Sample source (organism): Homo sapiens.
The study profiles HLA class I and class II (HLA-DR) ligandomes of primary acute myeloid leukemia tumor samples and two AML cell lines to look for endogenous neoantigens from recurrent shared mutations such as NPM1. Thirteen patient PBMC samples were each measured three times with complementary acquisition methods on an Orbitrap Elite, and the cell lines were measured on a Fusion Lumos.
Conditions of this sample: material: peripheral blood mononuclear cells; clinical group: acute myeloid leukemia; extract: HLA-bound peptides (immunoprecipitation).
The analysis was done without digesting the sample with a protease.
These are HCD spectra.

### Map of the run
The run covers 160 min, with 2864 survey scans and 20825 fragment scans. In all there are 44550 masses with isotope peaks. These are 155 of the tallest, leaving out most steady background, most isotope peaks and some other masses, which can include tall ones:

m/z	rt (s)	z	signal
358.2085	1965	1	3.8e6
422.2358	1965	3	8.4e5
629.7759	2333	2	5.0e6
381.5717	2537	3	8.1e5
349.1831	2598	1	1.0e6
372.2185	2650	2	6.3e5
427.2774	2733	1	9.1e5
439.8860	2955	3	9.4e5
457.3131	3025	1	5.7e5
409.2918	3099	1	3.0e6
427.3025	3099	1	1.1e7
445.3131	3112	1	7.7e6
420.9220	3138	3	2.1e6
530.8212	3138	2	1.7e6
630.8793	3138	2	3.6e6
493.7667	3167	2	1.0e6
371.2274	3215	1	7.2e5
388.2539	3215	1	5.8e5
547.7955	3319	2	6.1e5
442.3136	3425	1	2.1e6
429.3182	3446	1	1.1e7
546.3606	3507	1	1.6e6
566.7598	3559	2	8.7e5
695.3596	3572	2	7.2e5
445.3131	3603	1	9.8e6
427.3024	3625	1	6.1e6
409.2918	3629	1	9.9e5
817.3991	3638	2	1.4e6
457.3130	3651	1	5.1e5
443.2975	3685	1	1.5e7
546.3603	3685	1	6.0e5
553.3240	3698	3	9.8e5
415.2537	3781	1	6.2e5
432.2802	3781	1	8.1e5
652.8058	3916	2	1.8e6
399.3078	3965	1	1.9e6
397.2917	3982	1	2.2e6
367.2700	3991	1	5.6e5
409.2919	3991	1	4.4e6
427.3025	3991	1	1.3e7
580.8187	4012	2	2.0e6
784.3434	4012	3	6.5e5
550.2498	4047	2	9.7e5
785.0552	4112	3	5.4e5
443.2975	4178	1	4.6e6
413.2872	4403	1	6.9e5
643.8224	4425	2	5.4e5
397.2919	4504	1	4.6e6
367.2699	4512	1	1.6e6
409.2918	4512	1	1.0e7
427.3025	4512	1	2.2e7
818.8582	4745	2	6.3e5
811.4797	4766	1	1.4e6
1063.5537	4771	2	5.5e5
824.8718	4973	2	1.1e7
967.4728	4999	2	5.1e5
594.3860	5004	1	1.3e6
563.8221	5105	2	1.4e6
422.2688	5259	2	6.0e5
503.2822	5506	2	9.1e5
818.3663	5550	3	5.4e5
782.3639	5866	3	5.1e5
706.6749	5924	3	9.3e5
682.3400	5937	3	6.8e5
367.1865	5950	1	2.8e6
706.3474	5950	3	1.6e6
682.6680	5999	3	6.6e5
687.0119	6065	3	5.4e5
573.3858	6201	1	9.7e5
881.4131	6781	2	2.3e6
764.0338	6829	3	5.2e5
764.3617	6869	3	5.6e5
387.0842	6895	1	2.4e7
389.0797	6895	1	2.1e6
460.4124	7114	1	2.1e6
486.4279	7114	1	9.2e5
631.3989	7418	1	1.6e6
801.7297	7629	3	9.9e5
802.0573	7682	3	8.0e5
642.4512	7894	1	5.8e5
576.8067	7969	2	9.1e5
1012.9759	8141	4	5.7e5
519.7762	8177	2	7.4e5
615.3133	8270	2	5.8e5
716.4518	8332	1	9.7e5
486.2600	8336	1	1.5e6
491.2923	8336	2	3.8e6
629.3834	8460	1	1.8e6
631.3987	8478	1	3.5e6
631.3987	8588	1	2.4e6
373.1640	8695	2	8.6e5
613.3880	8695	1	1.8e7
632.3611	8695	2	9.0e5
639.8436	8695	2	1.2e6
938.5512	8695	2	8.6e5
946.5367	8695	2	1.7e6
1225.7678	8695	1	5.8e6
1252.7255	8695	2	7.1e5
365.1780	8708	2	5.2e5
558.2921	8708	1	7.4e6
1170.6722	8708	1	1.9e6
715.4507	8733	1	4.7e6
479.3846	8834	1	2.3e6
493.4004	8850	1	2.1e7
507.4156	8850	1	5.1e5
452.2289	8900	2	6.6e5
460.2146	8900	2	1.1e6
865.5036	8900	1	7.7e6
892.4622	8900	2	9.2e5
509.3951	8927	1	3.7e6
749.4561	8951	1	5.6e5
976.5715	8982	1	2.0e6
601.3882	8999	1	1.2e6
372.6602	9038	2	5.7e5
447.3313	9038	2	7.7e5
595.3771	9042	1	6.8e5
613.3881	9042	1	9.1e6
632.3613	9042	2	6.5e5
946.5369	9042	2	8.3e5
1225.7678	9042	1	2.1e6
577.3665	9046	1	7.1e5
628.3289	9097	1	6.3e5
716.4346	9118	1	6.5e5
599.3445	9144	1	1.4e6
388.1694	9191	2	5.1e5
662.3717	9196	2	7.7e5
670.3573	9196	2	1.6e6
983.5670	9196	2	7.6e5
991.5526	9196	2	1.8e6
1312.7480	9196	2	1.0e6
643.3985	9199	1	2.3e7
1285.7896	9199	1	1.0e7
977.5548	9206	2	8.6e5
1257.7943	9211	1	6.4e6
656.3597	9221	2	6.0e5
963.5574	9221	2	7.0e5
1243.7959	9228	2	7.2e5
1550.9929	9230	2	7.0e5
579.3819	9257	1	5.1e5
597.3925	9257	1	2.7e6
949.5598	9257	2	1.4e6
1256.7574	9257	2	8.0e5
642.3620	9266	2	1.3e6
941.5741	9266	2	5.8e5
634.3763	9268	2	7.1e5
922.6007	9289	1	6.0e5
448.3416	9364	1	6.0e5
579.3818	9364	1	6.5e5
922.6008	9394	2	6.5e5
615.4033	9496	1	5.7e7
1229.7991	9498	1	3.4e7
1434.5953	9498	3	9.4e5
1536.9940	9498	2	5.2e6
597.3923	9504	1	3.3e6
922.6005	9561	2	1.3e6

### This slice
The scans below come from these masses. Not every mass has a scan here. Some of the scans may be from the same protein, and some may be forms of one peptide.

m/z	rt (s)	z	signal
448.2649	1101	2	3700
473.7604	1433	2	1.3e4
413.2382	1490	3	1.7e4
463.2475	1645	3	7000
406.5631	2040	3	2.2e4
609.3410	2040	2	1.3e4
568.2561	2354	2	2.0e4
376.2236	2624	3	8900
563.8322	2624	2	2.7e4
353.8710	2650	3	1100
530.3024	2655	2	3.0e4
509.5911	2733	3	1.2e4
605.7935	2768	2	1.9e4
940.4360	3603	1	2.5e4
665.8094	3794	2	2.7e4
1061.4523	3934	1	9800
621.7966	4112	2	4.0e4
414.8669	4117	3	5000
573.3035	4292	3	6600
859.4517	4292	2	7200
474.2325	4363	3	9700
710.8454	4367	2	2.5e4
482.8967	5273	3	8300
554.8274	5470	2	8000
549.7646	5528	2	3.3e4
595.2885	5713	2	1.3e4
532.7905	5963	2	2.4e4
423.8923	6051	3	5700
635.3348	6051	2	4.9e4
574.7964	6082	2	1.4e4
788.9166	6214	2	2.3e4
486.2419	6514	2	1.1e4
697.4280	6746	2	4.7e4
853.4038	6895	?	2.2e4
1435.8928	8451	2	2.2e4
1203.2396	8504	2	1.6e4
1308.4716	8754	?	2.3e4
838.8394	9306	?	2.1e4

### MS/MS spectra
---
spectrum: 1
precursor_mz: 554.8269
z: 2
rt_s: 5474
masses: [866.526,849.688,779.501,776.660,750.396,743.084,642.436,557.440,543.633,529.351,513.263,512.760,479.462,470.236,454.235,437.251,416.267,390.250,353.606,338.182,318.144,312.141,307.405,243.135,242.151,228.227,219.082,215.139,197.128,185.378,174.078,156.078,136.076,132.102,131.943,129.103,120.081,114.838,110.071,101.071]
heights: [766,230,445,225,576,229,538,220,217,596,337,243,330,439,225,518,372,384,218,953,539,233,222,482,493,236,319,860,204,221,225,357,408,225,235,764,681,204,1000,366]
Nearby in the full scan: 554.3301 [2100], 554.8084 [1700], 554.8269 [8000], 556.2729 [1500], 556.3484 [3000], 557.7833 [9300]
Fragment ions:
mz,ion
132.10,y1 +L
416.27,y3 +RQ
529.35,y4 +I
642.44,y5 +I
779.50,y6 +H
390.25,y6 2+
866.53,y7 +S
243.14,b2 +EL
242.15,y2-H2O
215.14,a2
338.18,internal LSH
101.07,Q immonium
110.07,H immonium
Peptide candidates:
#1 ELSHIIRQL (99%)
From: Zinc finger ZZ-type and EF-hand domain-containing protein 1 (ZZEF1, O43149)

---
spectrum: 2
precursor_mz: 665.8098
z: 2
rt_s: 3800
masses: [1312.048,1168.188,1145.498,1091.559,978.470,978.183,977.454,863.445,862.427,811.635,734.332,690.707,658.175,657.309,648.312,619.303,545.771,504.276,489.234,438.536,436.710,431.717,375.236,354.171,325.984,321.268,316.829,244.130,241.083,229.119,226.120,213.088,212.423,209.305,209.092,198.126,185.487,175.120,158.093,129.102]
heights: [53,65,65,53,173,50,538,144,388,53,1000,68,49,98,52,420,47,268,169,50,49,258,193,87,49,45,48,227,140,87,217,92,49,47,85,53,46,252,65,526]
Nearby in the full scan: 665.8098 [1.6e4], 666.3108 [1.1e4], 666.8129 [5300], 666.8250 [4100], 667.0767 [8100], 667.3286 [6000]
Fragment ions:
mz,ion
175.12,y1 +R
375.24,y3 +SL
504.28,y4 +E
619.30,y5 +D
734.33,y6 +D
862.43,y7 +K
431.72,y7 2+
977.45,y8 +D
489.23,y8 2+
545.77,y9 2+ +L
241.08,b2 +(pyro)-QE
354.17,b3 +L
158.09,y1-NH3
213.09,a2
657.31,p-NH3 2+
229.12,internal LD
244.13,internal DK
Peptide candidates:
#1 (pyro)-QELDKDDESLR (99%)
From: Rho GDP-dissociation inhibitor 1 (ARHGDIA, P52565)

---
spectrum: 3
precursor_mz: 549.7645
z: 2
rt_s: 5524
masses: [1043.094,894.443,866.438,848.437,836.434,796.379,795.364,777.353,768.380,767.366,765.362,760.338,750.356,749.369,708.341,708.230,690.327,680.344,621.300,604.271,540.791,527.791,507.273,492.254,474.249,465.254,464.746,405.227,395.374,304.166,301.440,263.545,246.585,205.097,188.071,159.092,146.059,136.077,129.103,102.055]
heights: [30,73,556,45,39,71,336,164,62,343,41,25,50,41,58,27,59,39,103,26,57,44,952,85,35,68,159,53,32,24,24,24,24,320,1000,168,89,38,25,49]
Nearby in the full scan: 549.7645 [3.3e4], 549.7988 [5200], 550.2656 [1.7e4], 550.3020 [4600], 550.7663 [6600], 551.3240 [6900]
Fragment ions:
mz,ion
205.10,y1 +W
304.17,y2 +V
405.23,b3 +RTF
492.25,b4 +S
621.30,b5 +E
708.34,b6 +S
795.36,b7 +S
894.44,b8 +V
474.25,b4-H2O
604.27,b5-NH3
690.33,b6-H2O
777.35,b7-H2O
767.37,a7
866.44,a8
102.06,E immonium
159.09,W immonium
Peptide candidates:
#1 RTFSESSVW (99%)
From: ATP-binding cassette sub-family C member 4 (ABCC4, O15439)

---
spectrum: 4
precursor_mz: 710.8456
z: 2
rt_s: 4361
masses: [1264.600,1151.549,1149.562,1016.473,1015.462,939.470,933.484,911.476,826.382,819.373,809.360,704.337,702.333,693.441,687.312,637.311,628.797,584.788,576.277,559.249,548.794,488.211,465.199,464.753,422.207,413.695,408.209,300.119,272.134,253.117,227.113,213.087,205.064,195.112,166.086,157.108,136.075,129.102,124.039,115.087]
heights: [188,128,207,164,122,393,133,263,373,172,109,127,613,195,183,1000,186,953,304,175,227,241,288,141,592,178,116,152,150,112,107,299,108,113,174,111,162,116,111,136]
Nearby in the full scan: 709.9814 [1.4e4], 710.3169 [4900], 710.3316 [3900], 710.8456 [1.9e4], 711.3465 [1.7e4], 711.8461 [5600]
Fragment ions:
mz,ion
166.09,y1 +F
253.12,y2 +S
465.20,y4 +PD
933.48,y8
1149.56,y10 +SE
1264.60,y11 +D
272.13,b2 +RD
488.21,b4 +SE
559.25,b5 +A
687.31,b6 +Q
422.21,b7 2+ +R
584.79,b10 2+ +LPD
826.38,b7-NH3
413.70,b7-NH3 2+
939.47,b8-NH3
1151.55,b10-NH3
576.28,b10-NH3 2+
702.33,p-NH3 2+
213.09,internal PD
300.12,internal PDS
Peptide candidates:
#1 RDSEAQRLPDSF (99%)
From: Stomatin (STOM, P27105)

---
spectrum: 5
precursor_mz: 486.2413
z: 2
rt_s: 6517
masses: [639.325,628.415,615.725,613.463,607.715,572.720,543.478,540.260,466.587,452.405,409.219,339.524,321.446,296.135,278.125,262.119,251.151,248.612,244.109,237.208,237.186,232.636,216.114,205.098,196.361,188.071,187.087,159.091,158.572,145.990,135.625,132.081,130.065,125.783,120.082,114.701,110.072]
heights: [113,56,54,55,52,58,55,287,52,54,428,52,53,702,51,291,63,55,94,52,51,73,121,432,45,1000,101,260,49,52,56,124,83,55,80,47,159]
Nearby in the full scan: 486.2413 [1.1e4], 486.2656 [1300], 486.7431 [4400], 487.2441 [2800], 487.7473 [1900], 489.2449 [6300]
Fragment ions:
mz,ion
205.10,y1 +W
262.12,y2 +G
296.14,b3 +SAH
409.22,b4 +L
540.26,b5 +M
639.33,b6 +V
187.09,y1-H2O
244.11,y2-H2O
278.13,b3-H2O
251.15,internal HL
110.07,H immonium
159.09,W immonium
Peptide candidates:
#1 SAHLMVAGW (99%)
From: Proteasome subunit beta type-9 (PSMB9, P28065)

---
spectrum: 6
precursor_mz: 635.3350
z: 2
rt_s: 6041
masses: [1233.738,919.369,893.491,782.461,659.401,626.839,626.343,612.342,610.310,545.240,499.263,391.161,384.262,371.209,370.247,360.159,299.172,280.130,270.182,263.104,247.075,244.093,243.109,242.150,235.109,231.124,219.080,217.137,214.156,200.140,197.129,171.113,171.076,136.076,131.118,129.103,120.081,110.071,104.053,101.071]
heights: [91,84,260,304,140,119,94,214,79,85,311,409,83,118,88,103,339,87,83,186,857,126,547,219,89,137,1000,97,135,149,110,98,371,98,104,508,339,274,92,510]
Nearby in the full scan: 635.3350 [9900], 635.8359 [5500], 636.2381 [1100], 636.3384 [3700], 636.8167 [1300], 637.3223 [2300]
Fragment ions:
mz,ion
243.11,y2 +HS
371.21,y3 +K
499.26,y5 +GA
612.34,y6 +I
782.46,y8 +GI
247.08,b2 +DM
360.16,b3 +L
545.24,b5 +QG
893.49,y9-NH3
219.08,a2
171.11,internal GI
200.14,internal AK
214.16,internal LQ-CO
242.15,internal LQ
299.17,internal LQG
370.25,internal IGAK
101.07,Q immonium
104.05,M immonium
110.07,H immonium
Peptide candidates:
#1 DMLQGIIGAKHS (99%)
From: Stomatin (STOM, P27105)

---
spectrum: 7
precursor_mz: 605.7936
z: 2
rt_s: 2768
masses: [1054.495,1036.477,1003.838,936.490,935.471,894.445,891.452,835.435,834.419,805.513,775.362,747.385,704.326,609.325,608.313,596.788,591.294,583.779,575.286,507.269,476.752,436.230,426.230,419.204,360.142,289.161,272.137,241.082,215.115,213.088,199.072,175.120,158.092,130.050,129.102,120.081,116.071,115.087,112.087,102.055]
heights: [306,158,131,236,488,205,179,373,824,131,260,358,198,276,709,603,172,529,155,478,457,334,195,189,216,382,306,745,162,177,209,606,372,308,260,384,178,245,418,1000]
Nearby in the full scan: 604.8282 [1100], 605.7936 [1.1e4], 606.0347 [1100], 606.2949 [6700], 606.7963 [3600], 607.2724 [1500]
Fragment ions:
mz,ion
175.12,y1 +R
289.16,y3 +GG
436.23,y4 +F
507.27,y5 +A
608.31,y6 +T
426.23,y8 2+ +SR
476.75,y9 2+ +T
130.05,b1 +(ac)-S
360.14,b3 +ET
704.33,b6 +SRT
775.36,b7 +A
1036.48,b10 +FGG
158.09,y1-NH3
215.12,y2-NH3
272.14,y3-NH3
419.20,y4-NH3
591.29,y6-NH3
747.39,y7-NH3
834.42,y8-NH3
935.47,y9-NH3
241.08,b2-H2O
102.06,a1
596.79,p-H2O 2+
112.09,R-NH3 immonium
120.08,F immonium
Peptide candidates:
#1 (ac)-SETSRTAFGGR (99%)
From: Coagulation factor XIII A chain (F13A1, P00488)

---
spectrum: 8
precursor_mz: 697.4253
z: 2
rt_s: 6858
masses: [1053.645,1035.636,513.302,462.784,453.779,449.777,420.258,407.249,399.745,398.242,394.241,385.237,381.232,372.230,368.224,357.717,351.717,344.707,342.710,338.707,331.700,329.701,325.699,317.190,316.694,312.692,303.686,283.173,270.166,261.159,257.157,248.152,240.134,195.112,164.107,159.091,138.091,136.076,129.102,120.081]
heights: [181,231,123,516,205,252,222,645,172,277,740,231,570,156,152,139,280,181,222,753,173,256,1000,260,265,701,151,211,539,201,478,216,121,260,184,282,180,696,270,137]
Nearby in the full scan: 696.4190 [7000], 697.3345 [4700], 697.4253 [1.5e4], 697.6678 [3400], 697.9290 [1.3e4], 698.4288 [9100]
Fragment ions: no ion series assigned
Peptide candidates: unknown

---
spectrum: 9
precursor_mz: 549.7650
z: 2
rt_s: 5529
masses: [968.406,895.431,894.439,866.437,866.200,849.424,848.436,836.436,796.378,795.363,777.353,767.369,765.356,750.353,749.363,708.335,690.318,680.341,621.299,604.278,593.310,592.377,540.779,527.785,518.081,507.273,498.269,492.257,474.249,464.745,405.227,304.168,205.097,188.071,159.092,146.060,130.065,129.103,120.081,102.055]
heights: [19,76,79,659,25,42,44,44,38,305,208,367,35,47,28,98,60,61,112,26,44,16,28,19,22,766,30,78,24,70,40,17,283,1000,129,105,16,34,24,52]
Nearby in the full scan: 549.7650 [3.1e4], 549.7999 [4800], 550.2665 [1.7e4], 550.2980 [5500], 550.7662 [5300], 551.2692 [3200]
Same precursor as scan 3 and at about the same time. Shared peaks include that scan's b3, b4, b5, b6, b7, b8, y1 and y2.
Fragment ions:
mz,ion
205.10,y1 +W
304.17,y2 +V
405.23,b3 +RTF
492.26,b4 +S
621.30,b5 +E
708.34,b6 +S
795.36,b7 +S
894.44,b8 +V
474.25,b4-H2O
604.28,b5-NH3
690.32,b6-H2O
777.35,b7-H2O
593.31,a5
680.34,a6
767.37,a7
866.44,a8
102.06,E immonium
120.08,F immonium
159.09,W immonium
Peptide candidates:
#1 RTFSESSVW (99%)
From: ATP-binding cassette sub-family C member 4 (ABCC4, O15439)

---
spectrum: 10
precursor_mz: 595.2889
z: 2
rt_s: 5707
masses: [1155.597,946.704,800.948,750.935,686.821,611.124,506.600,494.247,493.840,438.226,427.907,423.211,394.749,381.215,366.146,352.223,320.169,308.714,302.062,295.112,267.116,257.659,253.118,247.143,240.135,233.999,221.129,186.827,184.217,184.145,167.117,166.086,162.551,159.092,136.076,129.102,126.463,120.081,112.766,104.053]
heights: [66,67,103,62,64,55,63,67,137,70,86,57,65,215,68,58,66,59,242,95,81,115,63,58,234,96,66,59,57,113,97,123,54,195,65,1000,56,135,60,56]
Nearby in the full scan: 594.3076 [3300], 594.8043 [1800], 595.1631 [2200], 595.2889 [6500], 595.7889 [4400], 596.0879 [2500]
Fragment ions:
mz,ion
166.09,y1 +F
253.12,y2 +S
381.22,y3 +K
423.21,b3 +KMY
494.25,b4 +A
104.05,M immonium
120.08,F immonium
136.08,Y immonium
159.09,W immonium
Peptide candidates:
#1 KMYAWEKSF (99%)
From: ATP-binding cassette sub-family C member 4 (ABCC4, O15439) (or a close relative)

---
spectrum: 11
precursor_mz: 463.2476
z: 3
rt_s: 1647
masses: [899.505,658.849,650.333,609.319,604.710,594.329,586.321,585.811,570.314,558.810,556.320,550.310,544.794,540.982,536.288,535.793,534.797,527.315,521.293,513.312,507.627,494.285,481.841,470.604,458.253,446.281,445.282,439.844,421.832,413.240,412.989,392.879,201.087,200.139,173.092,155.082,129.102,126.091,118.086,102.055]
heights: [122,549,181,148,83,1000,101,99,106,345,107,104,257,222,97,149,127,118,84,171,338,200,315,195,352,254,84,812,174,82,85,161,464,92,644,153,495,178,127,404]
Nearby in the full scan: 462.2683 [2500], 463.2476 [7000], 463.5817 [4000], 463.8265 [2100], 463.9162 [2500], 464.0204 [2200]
Fragment ions:
mz,ion
118.09,y1 +V
494.29,y9 2+
558.81,y10 2+ +E
594.33,y11 2+ +A
658.85,y12 2+ +E
201.09,b2 +AE
899.51,y8-NH3
585.81,y11-NH3 2+
650.33,y12-NH3 2+
173.09,a2
102.06,E immonium
Peptide candidates:
#1 AEAEASREARAKV (90%)
From: Stomatin (STOM, P27105)

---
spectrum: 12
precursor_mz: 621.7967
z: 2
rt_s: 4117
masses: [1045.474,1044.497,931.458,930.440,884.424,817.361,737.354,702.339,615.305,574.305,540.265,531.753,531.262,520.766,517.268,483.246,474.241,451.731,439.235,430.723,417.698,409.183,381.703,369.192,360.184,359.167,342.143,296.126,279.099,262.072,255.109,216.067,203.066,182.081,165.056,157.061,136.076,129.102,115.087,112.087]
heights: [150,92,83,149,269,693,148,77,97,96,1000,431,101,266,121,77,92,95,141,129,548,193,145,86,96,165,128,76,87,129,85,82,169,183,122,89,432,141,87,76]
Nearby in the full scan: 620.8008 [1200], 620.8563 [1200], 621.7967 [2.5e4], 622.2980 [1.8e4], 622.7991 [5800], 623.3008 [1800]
Fragment ions:
mz,ion
182.08,y1 +Y
296.13,y2 +N
737.35,y6
884.42,y7 +F
520.77,y8 2+ +R
203.07,b2 +SD
359.17,b3 +R
360.18,b6 2+ +FGR
417.70,b7 2+ +D
474.24,b8 2+ +L
531.26,b9 2+ +N
279.10,y2-NH3
342.14,b3-NH3
702.34,b6-NH3
817.36,b7-NH3
409.18,b7-NH3 2+
930.44,b8-NH3
1044.50,b9-NH3
112.09,R-NH3 immonium
136.08,Y immonium
Peptide candidates:
#1 SDRFGRDLNY (99%)
From: Heterogeneous nuclear ribonucleoprotein H (HNRNPH1, P31943) (or a close relative)

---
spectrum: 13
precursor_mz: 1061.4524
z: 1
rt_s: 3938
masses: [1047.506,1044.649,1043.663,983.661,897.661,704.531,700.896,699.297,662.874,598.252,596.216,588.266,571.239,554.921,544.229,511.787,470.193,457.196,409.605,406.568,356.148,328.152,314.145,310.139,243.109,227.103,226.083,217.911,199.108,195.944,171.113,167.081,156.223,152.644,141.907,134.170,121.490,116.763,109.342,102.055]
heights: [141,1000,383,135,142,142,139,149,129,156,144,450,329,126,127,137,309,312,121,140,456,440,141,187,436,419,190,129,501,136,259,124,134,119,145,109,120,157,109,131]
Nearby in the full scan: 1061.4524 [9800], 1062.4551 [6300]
Fragment ions:
mz,ion
199.11,b2 +TP
328.15,b3 +E
457.20,b4 +E
571.24,b5 +N
699.30,b6 +Q
171.11,a2
314.15,internal NQA
356.15,internal PEE
470.19,internal PEEN
598.25,internal PEENQ
102.06,E immonium
Peptide candidates:
#1 TPEENQASW (99%)
From: Jupiter microtubule associated homolog 1 (JPT1, Q9UK76)

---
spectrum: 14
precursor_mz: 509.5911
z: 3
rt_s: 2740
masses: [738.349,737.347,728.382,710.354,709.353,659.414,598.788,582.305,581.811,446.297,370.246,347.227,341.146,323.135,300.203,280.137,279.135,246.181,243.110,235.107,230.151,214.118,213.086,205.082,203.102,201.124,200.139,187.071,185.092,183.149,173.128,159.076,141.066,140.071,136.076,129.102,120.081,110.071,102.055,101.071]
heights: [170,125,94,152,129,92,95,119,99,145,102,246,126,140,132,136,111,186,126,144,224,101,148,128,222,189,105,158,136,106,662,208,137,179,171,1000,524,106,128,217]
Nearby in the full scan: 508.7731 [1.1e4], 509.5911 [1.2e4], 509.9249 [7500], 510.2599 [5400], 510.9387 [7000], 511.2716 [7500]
Fragment ions: no ion series assigned
Peptide candidates: unknown

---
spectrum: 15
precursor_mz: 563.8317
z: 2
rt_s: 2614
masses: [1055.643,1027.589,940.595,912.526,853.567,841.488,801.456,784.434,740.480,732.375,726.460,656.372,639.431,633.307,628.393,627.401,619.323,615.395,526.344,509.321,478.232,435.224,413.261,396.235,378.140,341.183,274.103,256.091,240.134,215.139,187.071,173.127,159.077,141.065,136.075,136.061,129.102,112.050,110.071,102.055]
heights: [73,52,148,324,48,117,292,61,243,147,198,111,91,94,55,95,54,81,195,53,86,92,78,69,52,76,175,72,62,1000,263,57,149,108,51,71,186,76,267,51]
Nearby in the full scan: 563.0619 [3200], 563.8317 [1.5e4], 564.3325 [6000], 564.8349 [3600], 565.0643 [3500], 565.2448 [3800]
Fragment ions:
mz,ion
215.14,y2 +PV
627.40,y5 +RQK
740.48,y6 +I
853.57,y7 +I
940.60,y8 +S
187.07,b2 +AD
274.10,b3 +S
656.37,b6 +IIR
784.43,b7 +Q
912.53,b8 +K
256.09,b3-H2O
159.08,a2
413.26,internal RQK
526.34,internal IRQK
Peptide candidates:
#1 ADSIIRQKPV (99%)
From: 1-phosphatidylinositol 4,5-bisphosphate phosphodiesterase gamma-2 (PLCG2, P16885)

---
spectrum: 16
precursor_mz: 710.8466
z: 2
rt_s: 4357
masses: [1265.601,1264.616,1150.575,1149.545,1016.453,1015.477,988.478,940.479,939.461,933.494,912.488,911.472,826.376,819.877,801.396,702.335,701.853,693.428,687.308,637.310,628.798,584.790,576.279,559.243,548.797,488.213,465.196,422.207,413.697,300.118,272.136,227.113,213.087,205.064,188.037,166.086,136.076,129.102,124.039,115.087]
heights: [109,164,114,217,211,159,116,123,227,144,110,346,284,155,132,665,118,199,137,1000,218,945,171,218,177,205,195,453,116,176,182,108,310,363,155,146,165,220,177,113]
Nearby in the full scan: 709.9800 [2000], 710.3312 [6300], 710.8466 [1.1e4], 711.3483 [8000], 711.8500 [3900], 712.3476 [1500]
Same precursor as scan 4 and at about the same time. Shared peaks include scan 4's b5, b6, b7 2+, b10 2+, y1, y4, y8 and y10.
Fragment ions:
mz,ion
166.09,y1 +F
465.20,y4 +PDS
933.49,y8
1149.55,y10 +SE
272.14,b2 +RD
488.21,b4 +SE
559.24,b5 +A
687.31,b6 +Q
422.21,b7 2+ +R
584.79,b10 2+ +LPD
826.38,b7-NH3
413.70,b7-NH3 2+
939.46,b8-NH3
1150.58,b10-H2O
576.28,b10-NH3 2+
701.85,p-H2O 2+
702.34,p-NH3 2+
213.09,internal PD
300.12,internal PDS
Peptide candidates:
#1 RDSEAQRLPDSF (99%)
From: Stomatin (STOM, P27105)

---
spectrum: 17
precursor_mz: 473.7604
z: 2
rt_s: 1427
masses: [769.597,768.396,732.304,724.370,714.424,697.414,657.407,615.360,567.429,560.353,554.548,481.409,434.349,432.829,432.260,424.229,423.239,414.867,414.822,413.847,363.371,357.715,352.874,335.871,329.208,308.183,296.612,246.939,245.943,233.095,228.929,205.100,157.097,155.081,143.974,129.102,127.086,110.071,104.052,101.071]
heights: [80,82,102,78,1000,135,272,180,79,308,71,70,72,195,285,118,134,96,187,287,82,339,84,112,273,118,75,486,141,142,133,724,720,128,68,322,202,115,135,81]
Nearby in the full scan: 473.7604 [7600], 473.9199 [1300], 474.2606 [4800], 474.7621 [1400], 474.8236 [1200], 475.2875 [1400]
Fragment ions:
mz,ion
432.26,y4
560.35,y5 +K
657.41,y6 +P
329.21,y6 2+
714.42,y7 +G
357.72,y7 2+
423.24,y8 2+ +M
233.10,b2 +TM
205.10,a2
127.09,internal GP-CO
155.08,internal GP
104.05,M immonium
Peptide candidates:
#1 TMGPKGRTV (99%)
From: 60 kDa heat shock protein, mitochondrial (HSPD1, P10809)

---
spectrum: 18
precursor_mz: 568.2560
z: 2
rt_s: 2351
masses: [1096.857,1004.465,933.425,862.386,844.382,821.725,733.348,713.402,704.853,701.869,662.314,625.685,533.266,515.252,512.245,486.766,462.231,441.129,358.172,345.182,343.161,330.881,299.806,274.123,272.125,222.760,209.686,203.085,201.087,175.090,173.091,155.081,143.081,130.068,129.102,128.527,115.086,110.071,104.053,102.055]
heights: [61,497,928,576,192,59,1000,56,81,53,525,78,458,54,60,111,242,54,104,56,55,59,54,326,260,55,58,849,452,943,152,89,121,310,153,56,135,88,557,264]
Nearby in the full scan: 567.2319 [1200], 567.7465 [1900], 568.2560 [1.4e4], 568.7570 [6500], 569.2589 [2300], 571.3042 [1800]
Fragment ions:
mz,ion
462.23,y4
533.27,y5 +A
662.31,y6 +E
733.35,y7 +A
862.39,y8 +E
933.43,y9 +A
1004.47,y10 +A
203.09,b2 +MA
274.12,b3 +A
201.09,y2-H2O
358.17,y3-NH3
515.25,y5-H2O
844.38,y8-H2O
175.09,a2
115.09,internal AA-CO
143.08,internal AA
272.13,internal AAE
343.16,internal AAEA
102.06,E immonium
104.05,M immonium
Peptide candidates:
#1 MAAEAEASREA (99%)
From: Stomatin (STOM, P27105)

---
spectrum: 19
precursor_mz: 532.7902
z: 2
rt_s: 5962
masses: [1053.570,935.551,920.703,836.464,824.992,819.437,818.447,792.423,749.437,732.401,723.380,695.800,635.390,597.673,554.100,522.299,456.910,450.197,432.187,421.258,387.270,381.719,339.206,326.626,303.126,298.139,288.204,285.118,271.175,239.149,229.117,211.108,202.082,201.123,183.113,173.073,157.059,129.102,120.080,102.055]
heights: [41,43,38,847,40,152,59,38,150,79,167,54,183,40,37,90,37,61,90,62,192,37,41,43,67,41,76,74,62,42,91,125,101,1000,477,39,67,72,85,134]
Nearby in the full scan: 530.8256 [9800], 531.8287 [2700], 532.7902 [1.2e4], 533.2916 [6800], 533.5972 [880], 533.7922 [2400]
Fragment ions:
mz,ion
288.20,y2 +RL
387.27,y3 +V
635.39,y5 +TF
749.44,y6 +N
836.46,y7 +S
229.12,b2 +EV
271.18,y2-NH3
732.40,y6-NH3
818.45,y7-H2O
819.44,y7-NH3
211.11,b2-H2O
298.14,b3-H2O
102.06,a1
201.12,a2
202.08,internal SN
450.20,internal SNTF
120.08,F immonium
Peptide candidates:
#1 EVSNTFVRL (99%)
From: DNA-directed RNA polymerase III subunit RPC3 (POLR3C, Q9BUI4)

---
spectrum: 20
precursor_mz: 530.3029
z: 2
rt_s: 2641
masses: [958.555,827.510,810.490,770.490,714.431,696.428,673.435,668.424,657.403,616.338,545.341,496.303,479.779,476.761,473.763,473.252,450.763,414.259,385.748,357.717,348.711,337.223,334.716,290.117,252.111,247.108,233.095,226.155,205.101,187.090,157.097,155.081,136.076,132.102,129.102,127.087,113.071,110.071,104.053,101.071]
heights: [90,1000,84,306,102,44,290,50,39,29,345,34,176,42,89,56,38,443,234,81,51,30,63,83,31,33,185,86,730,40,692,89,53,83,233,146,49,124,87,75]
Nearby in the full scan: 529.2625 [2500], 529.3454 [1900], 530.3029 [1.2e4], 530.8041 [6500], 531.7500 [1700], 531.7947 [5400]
Against scan 17, the neutral mass is about 113.09 Da heavier. Recurring here: scan 17's b2. Shifted by that mass, divided by the ion's charge: scan 17's y4 to 545.34 (y5 here), y5 to 673.44 (y6 here), y6 to 770.49 (y7 here), y6 2+ to 385.75 (y7 2+ here), y7 to 827.51 (y8 here).
Fragment ions:
mz,ion
132.10,y1 +I
545.34,y5
673.44,y6 +K
337.22,y6 2+
770.49,y7 +P
385.75,y7 2+
827.51,y8 +G
414.26,y8 2+
958.56,y9 +M
479.78,y9 2+
233.10,b2 +TM
290.12,b3 +G
810.49,y8-NH3
205.10,a2
127.09,internal GP-CO
155.08,internal GP
226.16,internal PK
104.05,M immonium
Peptide candidates:
#1 TMGPKGRTVI (99%)
From: 60 kDa heat shock protein, mitochondrial (HSPD1, P10809)

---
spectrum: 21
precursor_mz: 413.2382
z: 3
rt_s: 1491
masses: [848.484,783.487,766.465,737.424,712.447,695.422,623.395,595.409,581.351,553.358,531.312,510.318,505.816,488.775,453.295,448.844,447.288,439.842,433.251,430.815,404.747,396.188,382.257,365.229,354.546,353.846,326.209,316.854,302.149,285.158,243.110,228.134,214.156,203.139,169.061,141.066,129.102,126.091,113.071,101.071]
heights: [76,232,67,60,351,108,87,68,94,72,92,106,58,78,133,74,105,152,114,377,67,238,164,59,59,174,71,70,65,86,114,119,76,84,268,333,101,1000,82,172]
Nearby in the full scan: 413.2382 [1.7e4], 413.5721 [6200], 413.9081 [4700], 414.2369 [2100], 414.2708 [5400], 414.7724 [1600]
Fragment ions: no ion series assigned
Peptide candidates: none found

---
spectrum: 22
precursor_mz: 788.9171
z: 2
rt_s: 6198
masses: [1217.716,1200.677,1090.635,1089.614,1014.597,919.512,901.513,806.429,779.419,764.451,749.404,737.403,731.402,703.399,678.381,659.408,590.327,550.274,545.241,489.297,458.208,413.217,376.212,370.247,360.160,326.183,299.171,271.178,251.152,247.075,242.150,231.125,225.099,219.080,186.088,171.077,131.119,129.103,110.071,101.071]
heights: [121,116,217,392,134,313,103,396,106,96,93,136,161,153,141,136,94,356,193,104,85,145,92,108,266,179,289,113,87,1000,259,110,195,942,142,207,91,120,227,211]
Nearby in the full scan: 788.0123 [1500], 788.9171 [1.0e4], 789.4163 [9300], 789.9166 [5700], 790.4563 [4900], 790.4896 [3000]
Relative to scan 6, the neutral mass is about 307.16 Da heavier. Shared peaks include that scan's b2, b3 and b5. Moved by the same mass: that scan's y2 to 550.27 (y5 here), y5 to 806.43 (y8 here), y6 to 919.51 (y9 here), y8 to 1089.61 (y11 here).
Fragment ions:
mz,ion
326.18,y3 +HLG
413.22,y4 +S
550.27,y5 +H
749.40,y7 +AK
806.43,y8 +G
919.51,y9 +I
1089.61,y11 +GI
731.40,y14 2+ +MLQ
247.08,b2 +DM
360.16,b3 +L
545.24,b5 +QG
901.51,y9-H2O
1014.60,y10-H2O
219.08,a2
186.09,internal QG
225.10,internal HS
242.15,internal LQ
251.15,internal HL
299.17,internal LQG
370.25,internal IGAK
101.07,Q immonium
110.07,H immonium
Peptide candidates:
#1 DMLQGIIGAKHSHLG (99%)
From: Stomatin (STOM, P27105)

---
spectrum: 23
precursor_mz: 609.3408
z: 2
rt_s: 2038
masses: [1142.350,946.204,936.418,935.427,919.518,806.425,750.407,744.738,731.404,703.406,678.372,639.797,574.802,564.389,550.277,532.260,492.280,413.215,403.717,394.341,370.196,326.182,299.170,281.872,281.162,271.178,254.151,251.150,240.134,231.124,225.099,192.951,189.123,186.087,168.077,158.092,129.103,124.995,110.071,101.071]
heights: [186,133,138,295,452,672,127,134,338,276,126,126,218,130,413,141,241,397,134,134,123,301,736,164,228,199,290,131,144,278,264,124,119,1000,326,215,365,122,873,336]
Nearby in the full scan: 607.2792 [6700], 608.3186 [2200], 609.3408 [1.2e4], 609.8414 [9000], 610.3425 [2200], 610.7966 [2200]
Compared with scan 22, this peptide measures about 359.15 Da lighter. The peaks in common include that scan's y3, y4, y5, y8 and y9. Shifted by that mass: scan 22's b5 to 186.09 (b2 here).
Fragment ions:
mz,ion
189.12,y2 +LG
326.18,y3 +H
413.22,y4 +S
550.28,y5 +H
678.37,y6 +K
806.43,y8 +GA
403.72,y8 2+
919.52,y9 +I
186.09,b2 +QG
299.17,b3 +I
532.26,y5-H2O
731.40,y7-H2O
168.08,b2-H2O
281.16,b3-H2O
101.07,a1
158.09,a2
271.18,a3
225.10,internal HS
251.15,internal HL
110.07,H immonium
Peptide candidates:
#1 QGIIGAKHSHLG (99%)
From: Stomatin (STOM, P27105)

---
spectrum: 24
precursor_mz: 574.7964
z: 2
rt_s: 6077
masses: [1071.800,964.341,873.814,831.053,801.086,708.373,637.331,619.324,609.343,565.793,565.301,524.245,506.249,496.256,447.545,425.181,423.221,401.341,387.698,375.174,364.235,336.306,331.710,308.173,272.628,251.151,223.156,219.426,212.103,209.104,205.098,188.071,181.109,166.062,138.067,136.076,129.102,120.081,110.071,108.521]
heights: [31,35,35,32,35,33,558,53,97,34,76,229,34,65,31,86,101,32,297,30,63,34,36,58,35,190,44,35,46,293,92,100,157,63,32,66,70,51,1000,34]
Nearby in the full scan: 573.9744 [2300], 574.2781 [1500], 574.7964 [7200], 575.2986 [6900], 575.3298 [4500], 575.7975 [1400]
Fragment ions:
mz,ion
205.10,y1 +W
209.10,b2 +HA
425.18,b4 +TD
524.25,b5 +V
637.33,b6 +L
387.70,b7 2+ +H
423.22,b8 2+ +A
619.32,b6-H2O
181.11,a2
496.26,a5
565.79,p-H2O 2+
223.16,internal LH-CO
251.15,internal LH
308.17,internal HAV
110.07,H immonium
Peptide candidates:
#1 HATDVLHAVW (99%)
From: cGMP-inhibited 3',5'-cyclic phosphodiesterase 3A (PDE3A, Q14432) (or a close relative)

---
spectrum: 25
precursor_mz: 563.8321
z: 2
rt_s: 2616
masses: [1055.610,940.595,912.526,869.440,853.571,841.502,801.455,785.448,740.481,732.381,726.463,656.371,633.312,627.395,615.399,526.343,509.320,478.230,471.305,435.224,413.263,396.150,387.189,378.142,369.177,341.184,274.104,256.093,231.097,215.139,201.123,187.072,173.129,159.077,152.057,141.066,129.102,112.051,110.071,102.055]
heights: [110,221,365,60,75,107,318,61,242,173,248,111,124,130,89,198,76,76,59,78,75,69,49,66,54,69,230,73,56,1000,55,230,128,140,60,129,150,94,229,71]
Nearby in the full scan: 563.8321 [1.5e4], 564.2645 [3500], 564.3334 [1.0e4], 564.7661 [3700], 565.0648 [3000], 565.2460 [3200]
Same precursor as scan 15 and at about the same time. The peaks in common include scan 15's b3, b6, b8, y2, y5, y6, y7 and y8.
Fragment ions:
mz,ion
215.14,y2 +PV
627.40,y5 +RQK
740.48,y6 +I
853.57,y7 +I
940.60,y8 +S
1055.61,y9 +D
187.07,b2 +AD
274.10,b3 +S
387.19,b4 +I
656.37,b6 +IR
912.53,b8 +QK
256.09,b3-H2O
369.18,b4-H2O
159.08,a2
173.13,internal SI-CO
201.12,internal SI
413.26,internal RQK
526.34,internal IRQK
Peptide candidates:
#1 ADSIIRQKPV (99%)
From: 1-phosphatidylinositol 4,5-bisphosphate phosphodiesterase gamma-2 (PLCG2, P16885)

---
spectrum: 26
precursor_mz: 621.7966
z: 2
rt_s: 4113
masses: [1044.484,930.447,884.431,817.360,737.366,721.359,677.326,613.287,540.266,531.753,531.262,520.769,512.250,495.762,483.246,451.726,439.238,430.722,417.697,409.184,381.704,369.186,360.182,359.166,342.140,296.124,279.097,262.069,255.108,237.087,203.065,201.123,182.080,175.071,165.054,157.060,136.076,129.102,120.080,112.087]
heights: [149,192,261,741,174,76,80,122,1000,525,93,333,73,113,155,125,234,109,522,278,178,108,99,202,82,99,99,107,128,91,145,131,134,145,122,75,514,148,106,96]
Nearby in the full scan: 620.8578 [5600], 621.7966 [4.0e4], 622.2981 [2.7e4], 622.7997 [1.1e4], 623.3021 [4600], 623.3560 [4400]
The same precursor as scan 12 and at about the same time. Shared peaks include that scan's b6 2+, b7 2+, b9 2+, y1, y2, y6, y7 and y8 2+.
Fragment ions:
mz,ion
182.08,y1 +Y
296.12,y2 +N
737.37,y6
369.19,y6 2+
884.43,y7 +F
520.77,y8 2+ +R
203.07,b2 +SD
359.17,b3 +R
360.18,b6 2+ +FGR
417.70,b7 2+ +D
531.26,b9 2+ +LN
279.10,y2-NH3
512.25,y8-NH3 2+
342.14,b3-NH3
817.36,b7-NH3
409.18,b7-NH3 2+
930.45,b8-NH3
1044.48,b9-NH3
175.07,a2
613.29,p-NH3 2+
112.09,R-NH3 immonium
120.08,F immonium
136.08,Y immonium
Peptide candidates:
#1 SDRFGRDLNY (99%)
From: Heterogeneous nuclear ribonucleoprotein H (HNRNPH1, P31943) (or a close relative)

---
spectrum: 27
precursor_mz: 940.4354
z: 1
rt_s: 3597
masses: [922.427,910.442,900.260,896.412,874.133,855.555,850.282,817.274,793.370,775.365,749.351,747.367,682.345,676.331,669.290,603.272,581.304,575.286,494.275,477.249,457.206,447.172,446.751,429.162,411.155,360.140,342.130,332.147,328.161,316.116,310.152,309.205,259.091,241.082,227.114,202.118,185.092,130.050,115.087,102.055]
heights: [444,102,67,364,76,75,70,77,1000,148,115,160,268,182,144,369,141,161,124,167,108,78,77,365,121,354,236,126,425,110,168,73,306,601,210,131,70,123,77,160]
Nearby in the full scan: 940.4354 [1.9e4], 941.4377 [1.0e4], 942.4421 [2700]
Against scan 7, this peptide measures about 270.14 Da lighter. Recurring here: scan 7's b1, b3 and b7.
Fragment ions:
mz,ion
494.28,y4
581.30,y5 +S
682.35,y6 +T
130.05,b1 +(ac)-S
259.09,b2 +E
360.14,b3 +T
447.17,b4 +S
603.27,b5 +R
775.37,b7 +TA
477.25,y4-NH3
793.37,y7-H2O
429.16,b4-H2O
102.06,a1
332.15,a3
747.37,a7
922.43,p-H2O
Peptide candidates:
#1 (ac)-SETSRTAF (99%)
From: Coagulation factor XIII A chain (F13A1, P00488)

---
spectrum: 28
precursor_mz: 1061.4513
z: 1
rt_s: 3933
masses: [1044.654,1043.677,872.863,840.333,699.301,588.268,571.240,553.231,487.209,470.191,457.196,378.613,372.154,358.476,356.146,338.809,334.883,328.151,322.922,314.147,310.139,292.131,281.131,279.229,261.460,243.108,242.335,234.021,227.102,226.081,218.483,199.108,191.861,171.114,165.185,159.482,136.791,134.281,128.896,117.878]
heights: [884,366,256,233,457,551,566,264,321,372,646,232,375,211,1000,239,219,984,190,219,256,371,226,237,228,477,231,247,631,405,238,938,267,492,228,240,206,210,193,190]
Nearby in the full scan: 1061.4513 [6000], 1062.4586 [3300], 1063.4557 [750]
The same precursor as scan 13 and at about the same time. Recurring here: scan 13's b2, b3, b4, b5 and b6.
Fragment ions:
mz,ion
292.13,y2 +SW
199.11,b2 +TP
328.15,b3 +E
457.20,b4 +E
571.24,b5 +N
699.30,b6 +Q
553.23,b5-H2O
840.33,b8-NH3
171.11,a2
314.15,internal NQA
356.15,internal PEE
372.15,internal ENQ
470.19,internal PEEN
Peptide candidates:
#1 TPEENQASW (99%)
From: Jupiter microtubule associated homolog 1 (JPT1, Q9UK76)

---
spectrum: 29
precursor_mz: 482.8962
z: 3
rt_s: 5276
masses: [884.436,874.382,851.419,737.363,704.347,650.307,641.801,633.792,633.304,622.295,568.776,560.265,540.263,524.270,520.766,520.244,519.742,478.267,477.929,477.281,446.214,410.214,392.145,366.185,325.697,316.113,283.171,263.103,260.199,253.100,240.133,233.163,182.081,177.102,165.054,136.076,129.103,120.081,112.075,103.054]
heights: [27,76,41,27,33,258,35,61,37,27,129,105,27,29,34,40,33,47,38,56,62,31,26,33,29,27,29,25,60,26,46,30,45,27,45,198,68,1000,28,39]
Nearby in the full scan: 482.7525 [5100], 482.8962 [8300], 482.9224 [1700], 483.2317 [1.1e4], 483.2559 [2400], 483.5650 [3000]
Compared with scan 12, this peptide measures about 204.09 Da heavier. Shared peaks include that scan's y1, y6, y7 and y8 2+. Shifted by that mass, divided by the ion's charge: that scan's b7 2+ to 519.74 (b9 2+ here), b9 2+ to 633.30 (b11 2+ here).
Fragment ions:
mz,ion
182.08,y1 +Y
737.36,y6
884.44,y7 +F
520.77,y8 2+ +R
650.31,y11 2+ +GSD
519.74,b9 2+
633.30,b11 2+ +LN
641.80,y11-NH3 2+
177.10,a2
120.08,F immonium
136.08,Y immonium
520.24,b9 2+ 13C
Peptide candidates:
#1 FGSDRFGRDLNY (99%)
From: Heterogeneous nuclear ribonucleoprotein H (HNRNPH1, P31943) (or a close relative)

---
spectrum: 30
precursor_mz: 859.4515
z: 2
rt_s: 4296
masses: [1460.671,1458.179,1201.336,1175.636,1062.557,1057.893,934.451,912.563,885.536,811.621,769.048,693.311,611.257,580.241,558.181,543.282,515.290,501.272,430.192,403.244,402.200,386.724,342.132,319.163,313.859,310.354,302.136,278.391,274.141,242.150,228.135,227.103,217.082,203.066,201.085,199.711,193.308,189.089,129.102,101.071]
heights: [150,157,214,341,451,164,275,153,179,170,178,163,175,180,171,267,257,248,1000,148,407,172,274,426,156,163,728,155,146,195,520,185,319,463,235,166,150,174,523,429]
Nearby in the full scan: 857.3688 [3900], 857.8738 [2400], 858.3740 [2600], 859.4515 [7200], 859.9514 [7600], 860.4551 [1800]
Fragment ions:
mz,ion
934.45,y10
1062.56,y11 +K
1175.64,y12 +I
203.07,b2 +SD
302.14,b3 +V
430.19,b4 +Q
543.28,b5 +L
201.09,y2-H2O
274.14,a3
402.20,a4
228.14,internal VGA
101.07,Q immonium
Peptide candidates:
#1 SDVQLIKTGDKVGASEA (90%)
From: Large ribosomal subunit protein uL10 (RPLP0, P05388) (or a close relative)

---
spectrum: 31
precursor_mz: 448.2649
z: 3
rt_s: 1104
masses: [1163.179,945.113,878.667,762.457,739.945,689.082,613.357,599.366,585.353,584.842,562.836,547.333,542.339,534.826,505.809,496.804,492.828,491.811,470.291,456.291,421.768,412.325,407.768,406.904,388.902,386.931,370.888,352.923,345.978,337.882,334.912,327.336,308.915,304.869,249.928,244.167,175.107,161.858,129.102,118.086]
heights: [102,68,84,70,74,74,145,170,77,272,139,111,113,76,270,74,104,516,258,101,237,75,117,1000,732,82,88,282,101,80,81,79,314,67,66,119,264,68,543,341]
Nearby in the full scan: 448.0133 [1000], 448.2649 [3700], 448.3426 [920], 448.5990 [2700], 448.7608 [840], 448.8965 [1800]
Fragment ions:
mz,ion
118.09,y1 +V
175.11,y2 +G
421.77,b8 2+
470.29,b9 2+ +P
505.81,b10 2+ +A
584.84,b12 2+ +TG
613.36,b13 2+ +G
496.80,b10-H2O 2+
547.33,b11-H2O 2+
Peptide candidates:
#1 TKVARKSAPATGGV (90%)
From: Histone H3.1t (H3-4, Q16695)

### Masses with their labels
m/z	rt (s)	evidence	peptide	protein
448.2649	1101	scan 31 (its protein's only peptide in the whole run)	TKVARKSAPATGGV	H3-4 (rests on one peptide)
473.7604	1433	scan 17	TMGPKGRTV	HSPD1
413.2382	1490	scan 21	unknown	-
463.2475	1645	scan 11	AEAEASREARAKV	STOM
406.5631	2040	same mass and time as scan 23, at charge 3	QGIIGAKHSHLG	STOM
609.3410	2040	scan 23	QGIIGAKHSHLG	STOM
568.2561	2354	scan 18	MAAEAEASREA	STOM
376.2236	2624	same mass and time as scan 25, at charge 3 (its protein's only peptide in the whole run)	ADSIIRQKPV	PLCG2 (rests on one peptide)
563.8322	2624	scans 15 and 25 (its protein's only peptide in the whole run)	ADSIIRQKPV	PLCG2 (rests on one peptide)
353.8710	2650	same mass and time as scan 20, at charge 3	TMGPKGRTVI	HSPD1
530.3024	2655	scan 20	TMGPKGRTVI	HSPD1
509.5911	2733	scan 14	unknown	-
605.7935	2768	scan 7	(ac)-SETSRTAFGGR	F13A1
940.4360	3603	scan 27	(ac)-SETSRTAF	F13A1
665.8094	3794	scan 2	(pyro)-QELDKDDESLR	ARHGDIA
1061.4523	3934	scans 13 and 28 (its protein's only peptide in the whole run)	TPEENQASW	JPT1 (rests on one peptide)
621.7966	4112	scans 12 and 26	SDRFGRDLNY	HNRNPH1 (or a close relative)
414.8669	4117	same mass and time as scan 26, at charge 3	SDRFGRDLNY	HNRNPH1 (or a close relative)
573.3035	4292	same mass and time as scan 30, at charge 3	SDVQLIKTGDKVGASEA	RPLP0 (or a close relative)
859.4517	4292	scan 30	SDVQLIKTGDKVGASEA	RPLP0 (or a close relative)
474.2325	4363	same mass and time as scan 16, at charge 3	RDSEAQRLPDSF	STOM
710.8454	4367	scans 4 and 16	RDSEAQRLPDSF	STOM
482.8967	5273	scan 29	FGSDRFGRDLNY	HNRNPH1 (or a close relative)
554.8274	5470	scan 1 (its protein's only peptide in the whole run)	ELSHIIRQL	ZZEF1 (rests on one peptide)
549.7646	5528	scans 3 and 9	RTFSESSVW	ABCC4
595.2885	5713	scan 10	KMYAWEKSF	ABCC4 (or a close relative)
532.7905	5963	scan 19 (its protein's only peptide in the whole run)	EVSNTFVRL	POLR3C (rests on one peptide)
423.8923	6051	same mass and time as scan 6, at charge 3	DMLQGIIGAKHS	STOM
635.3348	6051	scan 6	DMLQGIIGAKHS	STOM
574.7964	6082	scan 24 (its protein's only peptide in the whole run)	HATDVLHAVW	PDE3A (or a close relative) (rests on one peptide)
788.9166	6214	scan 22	DMLQGIIGAKHSHLG	STOM
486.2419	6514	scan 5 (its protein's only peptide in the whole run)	SAHLMVAGW	PSMB9 (rests on one peptide)
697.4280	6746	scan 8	unknown	-
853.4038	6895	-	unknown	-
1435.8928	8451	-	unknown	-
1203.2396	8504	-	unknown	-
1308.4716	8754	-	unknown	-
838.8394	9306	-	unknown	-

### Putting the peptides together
- Scans 3, 9 and 10: 2 peptides of ATP-binding cassette sub-family C member 4 (ABCC4, O15439). These scans cover residues 287-295 and 652-660 of its 1325 residues. 1 of the peptides could also come from a close relative.
- Scans 4, 6, 11, 16, 18, 22 and 23: 6 peptides of Stomatin (STOM, P27105). These scans cover residues 8-19, 207-221 and 274-288 of its 288 residues.
- Scans 7 and 27: 2 peptides of Coagulation factor XIII A chain (F13A1, P00488). These scans cover residues 2-12 of its 732 residues.
- Scans 12, 26 and 29: 2 peptides of Heterogeneous nuclear ribonucleoprotein H (HNRNPH1, P31943). These scans cover residues 255-266 of its 449 residues. Each could also come from a close relative.
- Scans 17 and 20: 2 peptides of 60 kDa heat shock protein, mitochondrial (HSPD1, P10809). These scans cover residues 54-63 of its 573 residues.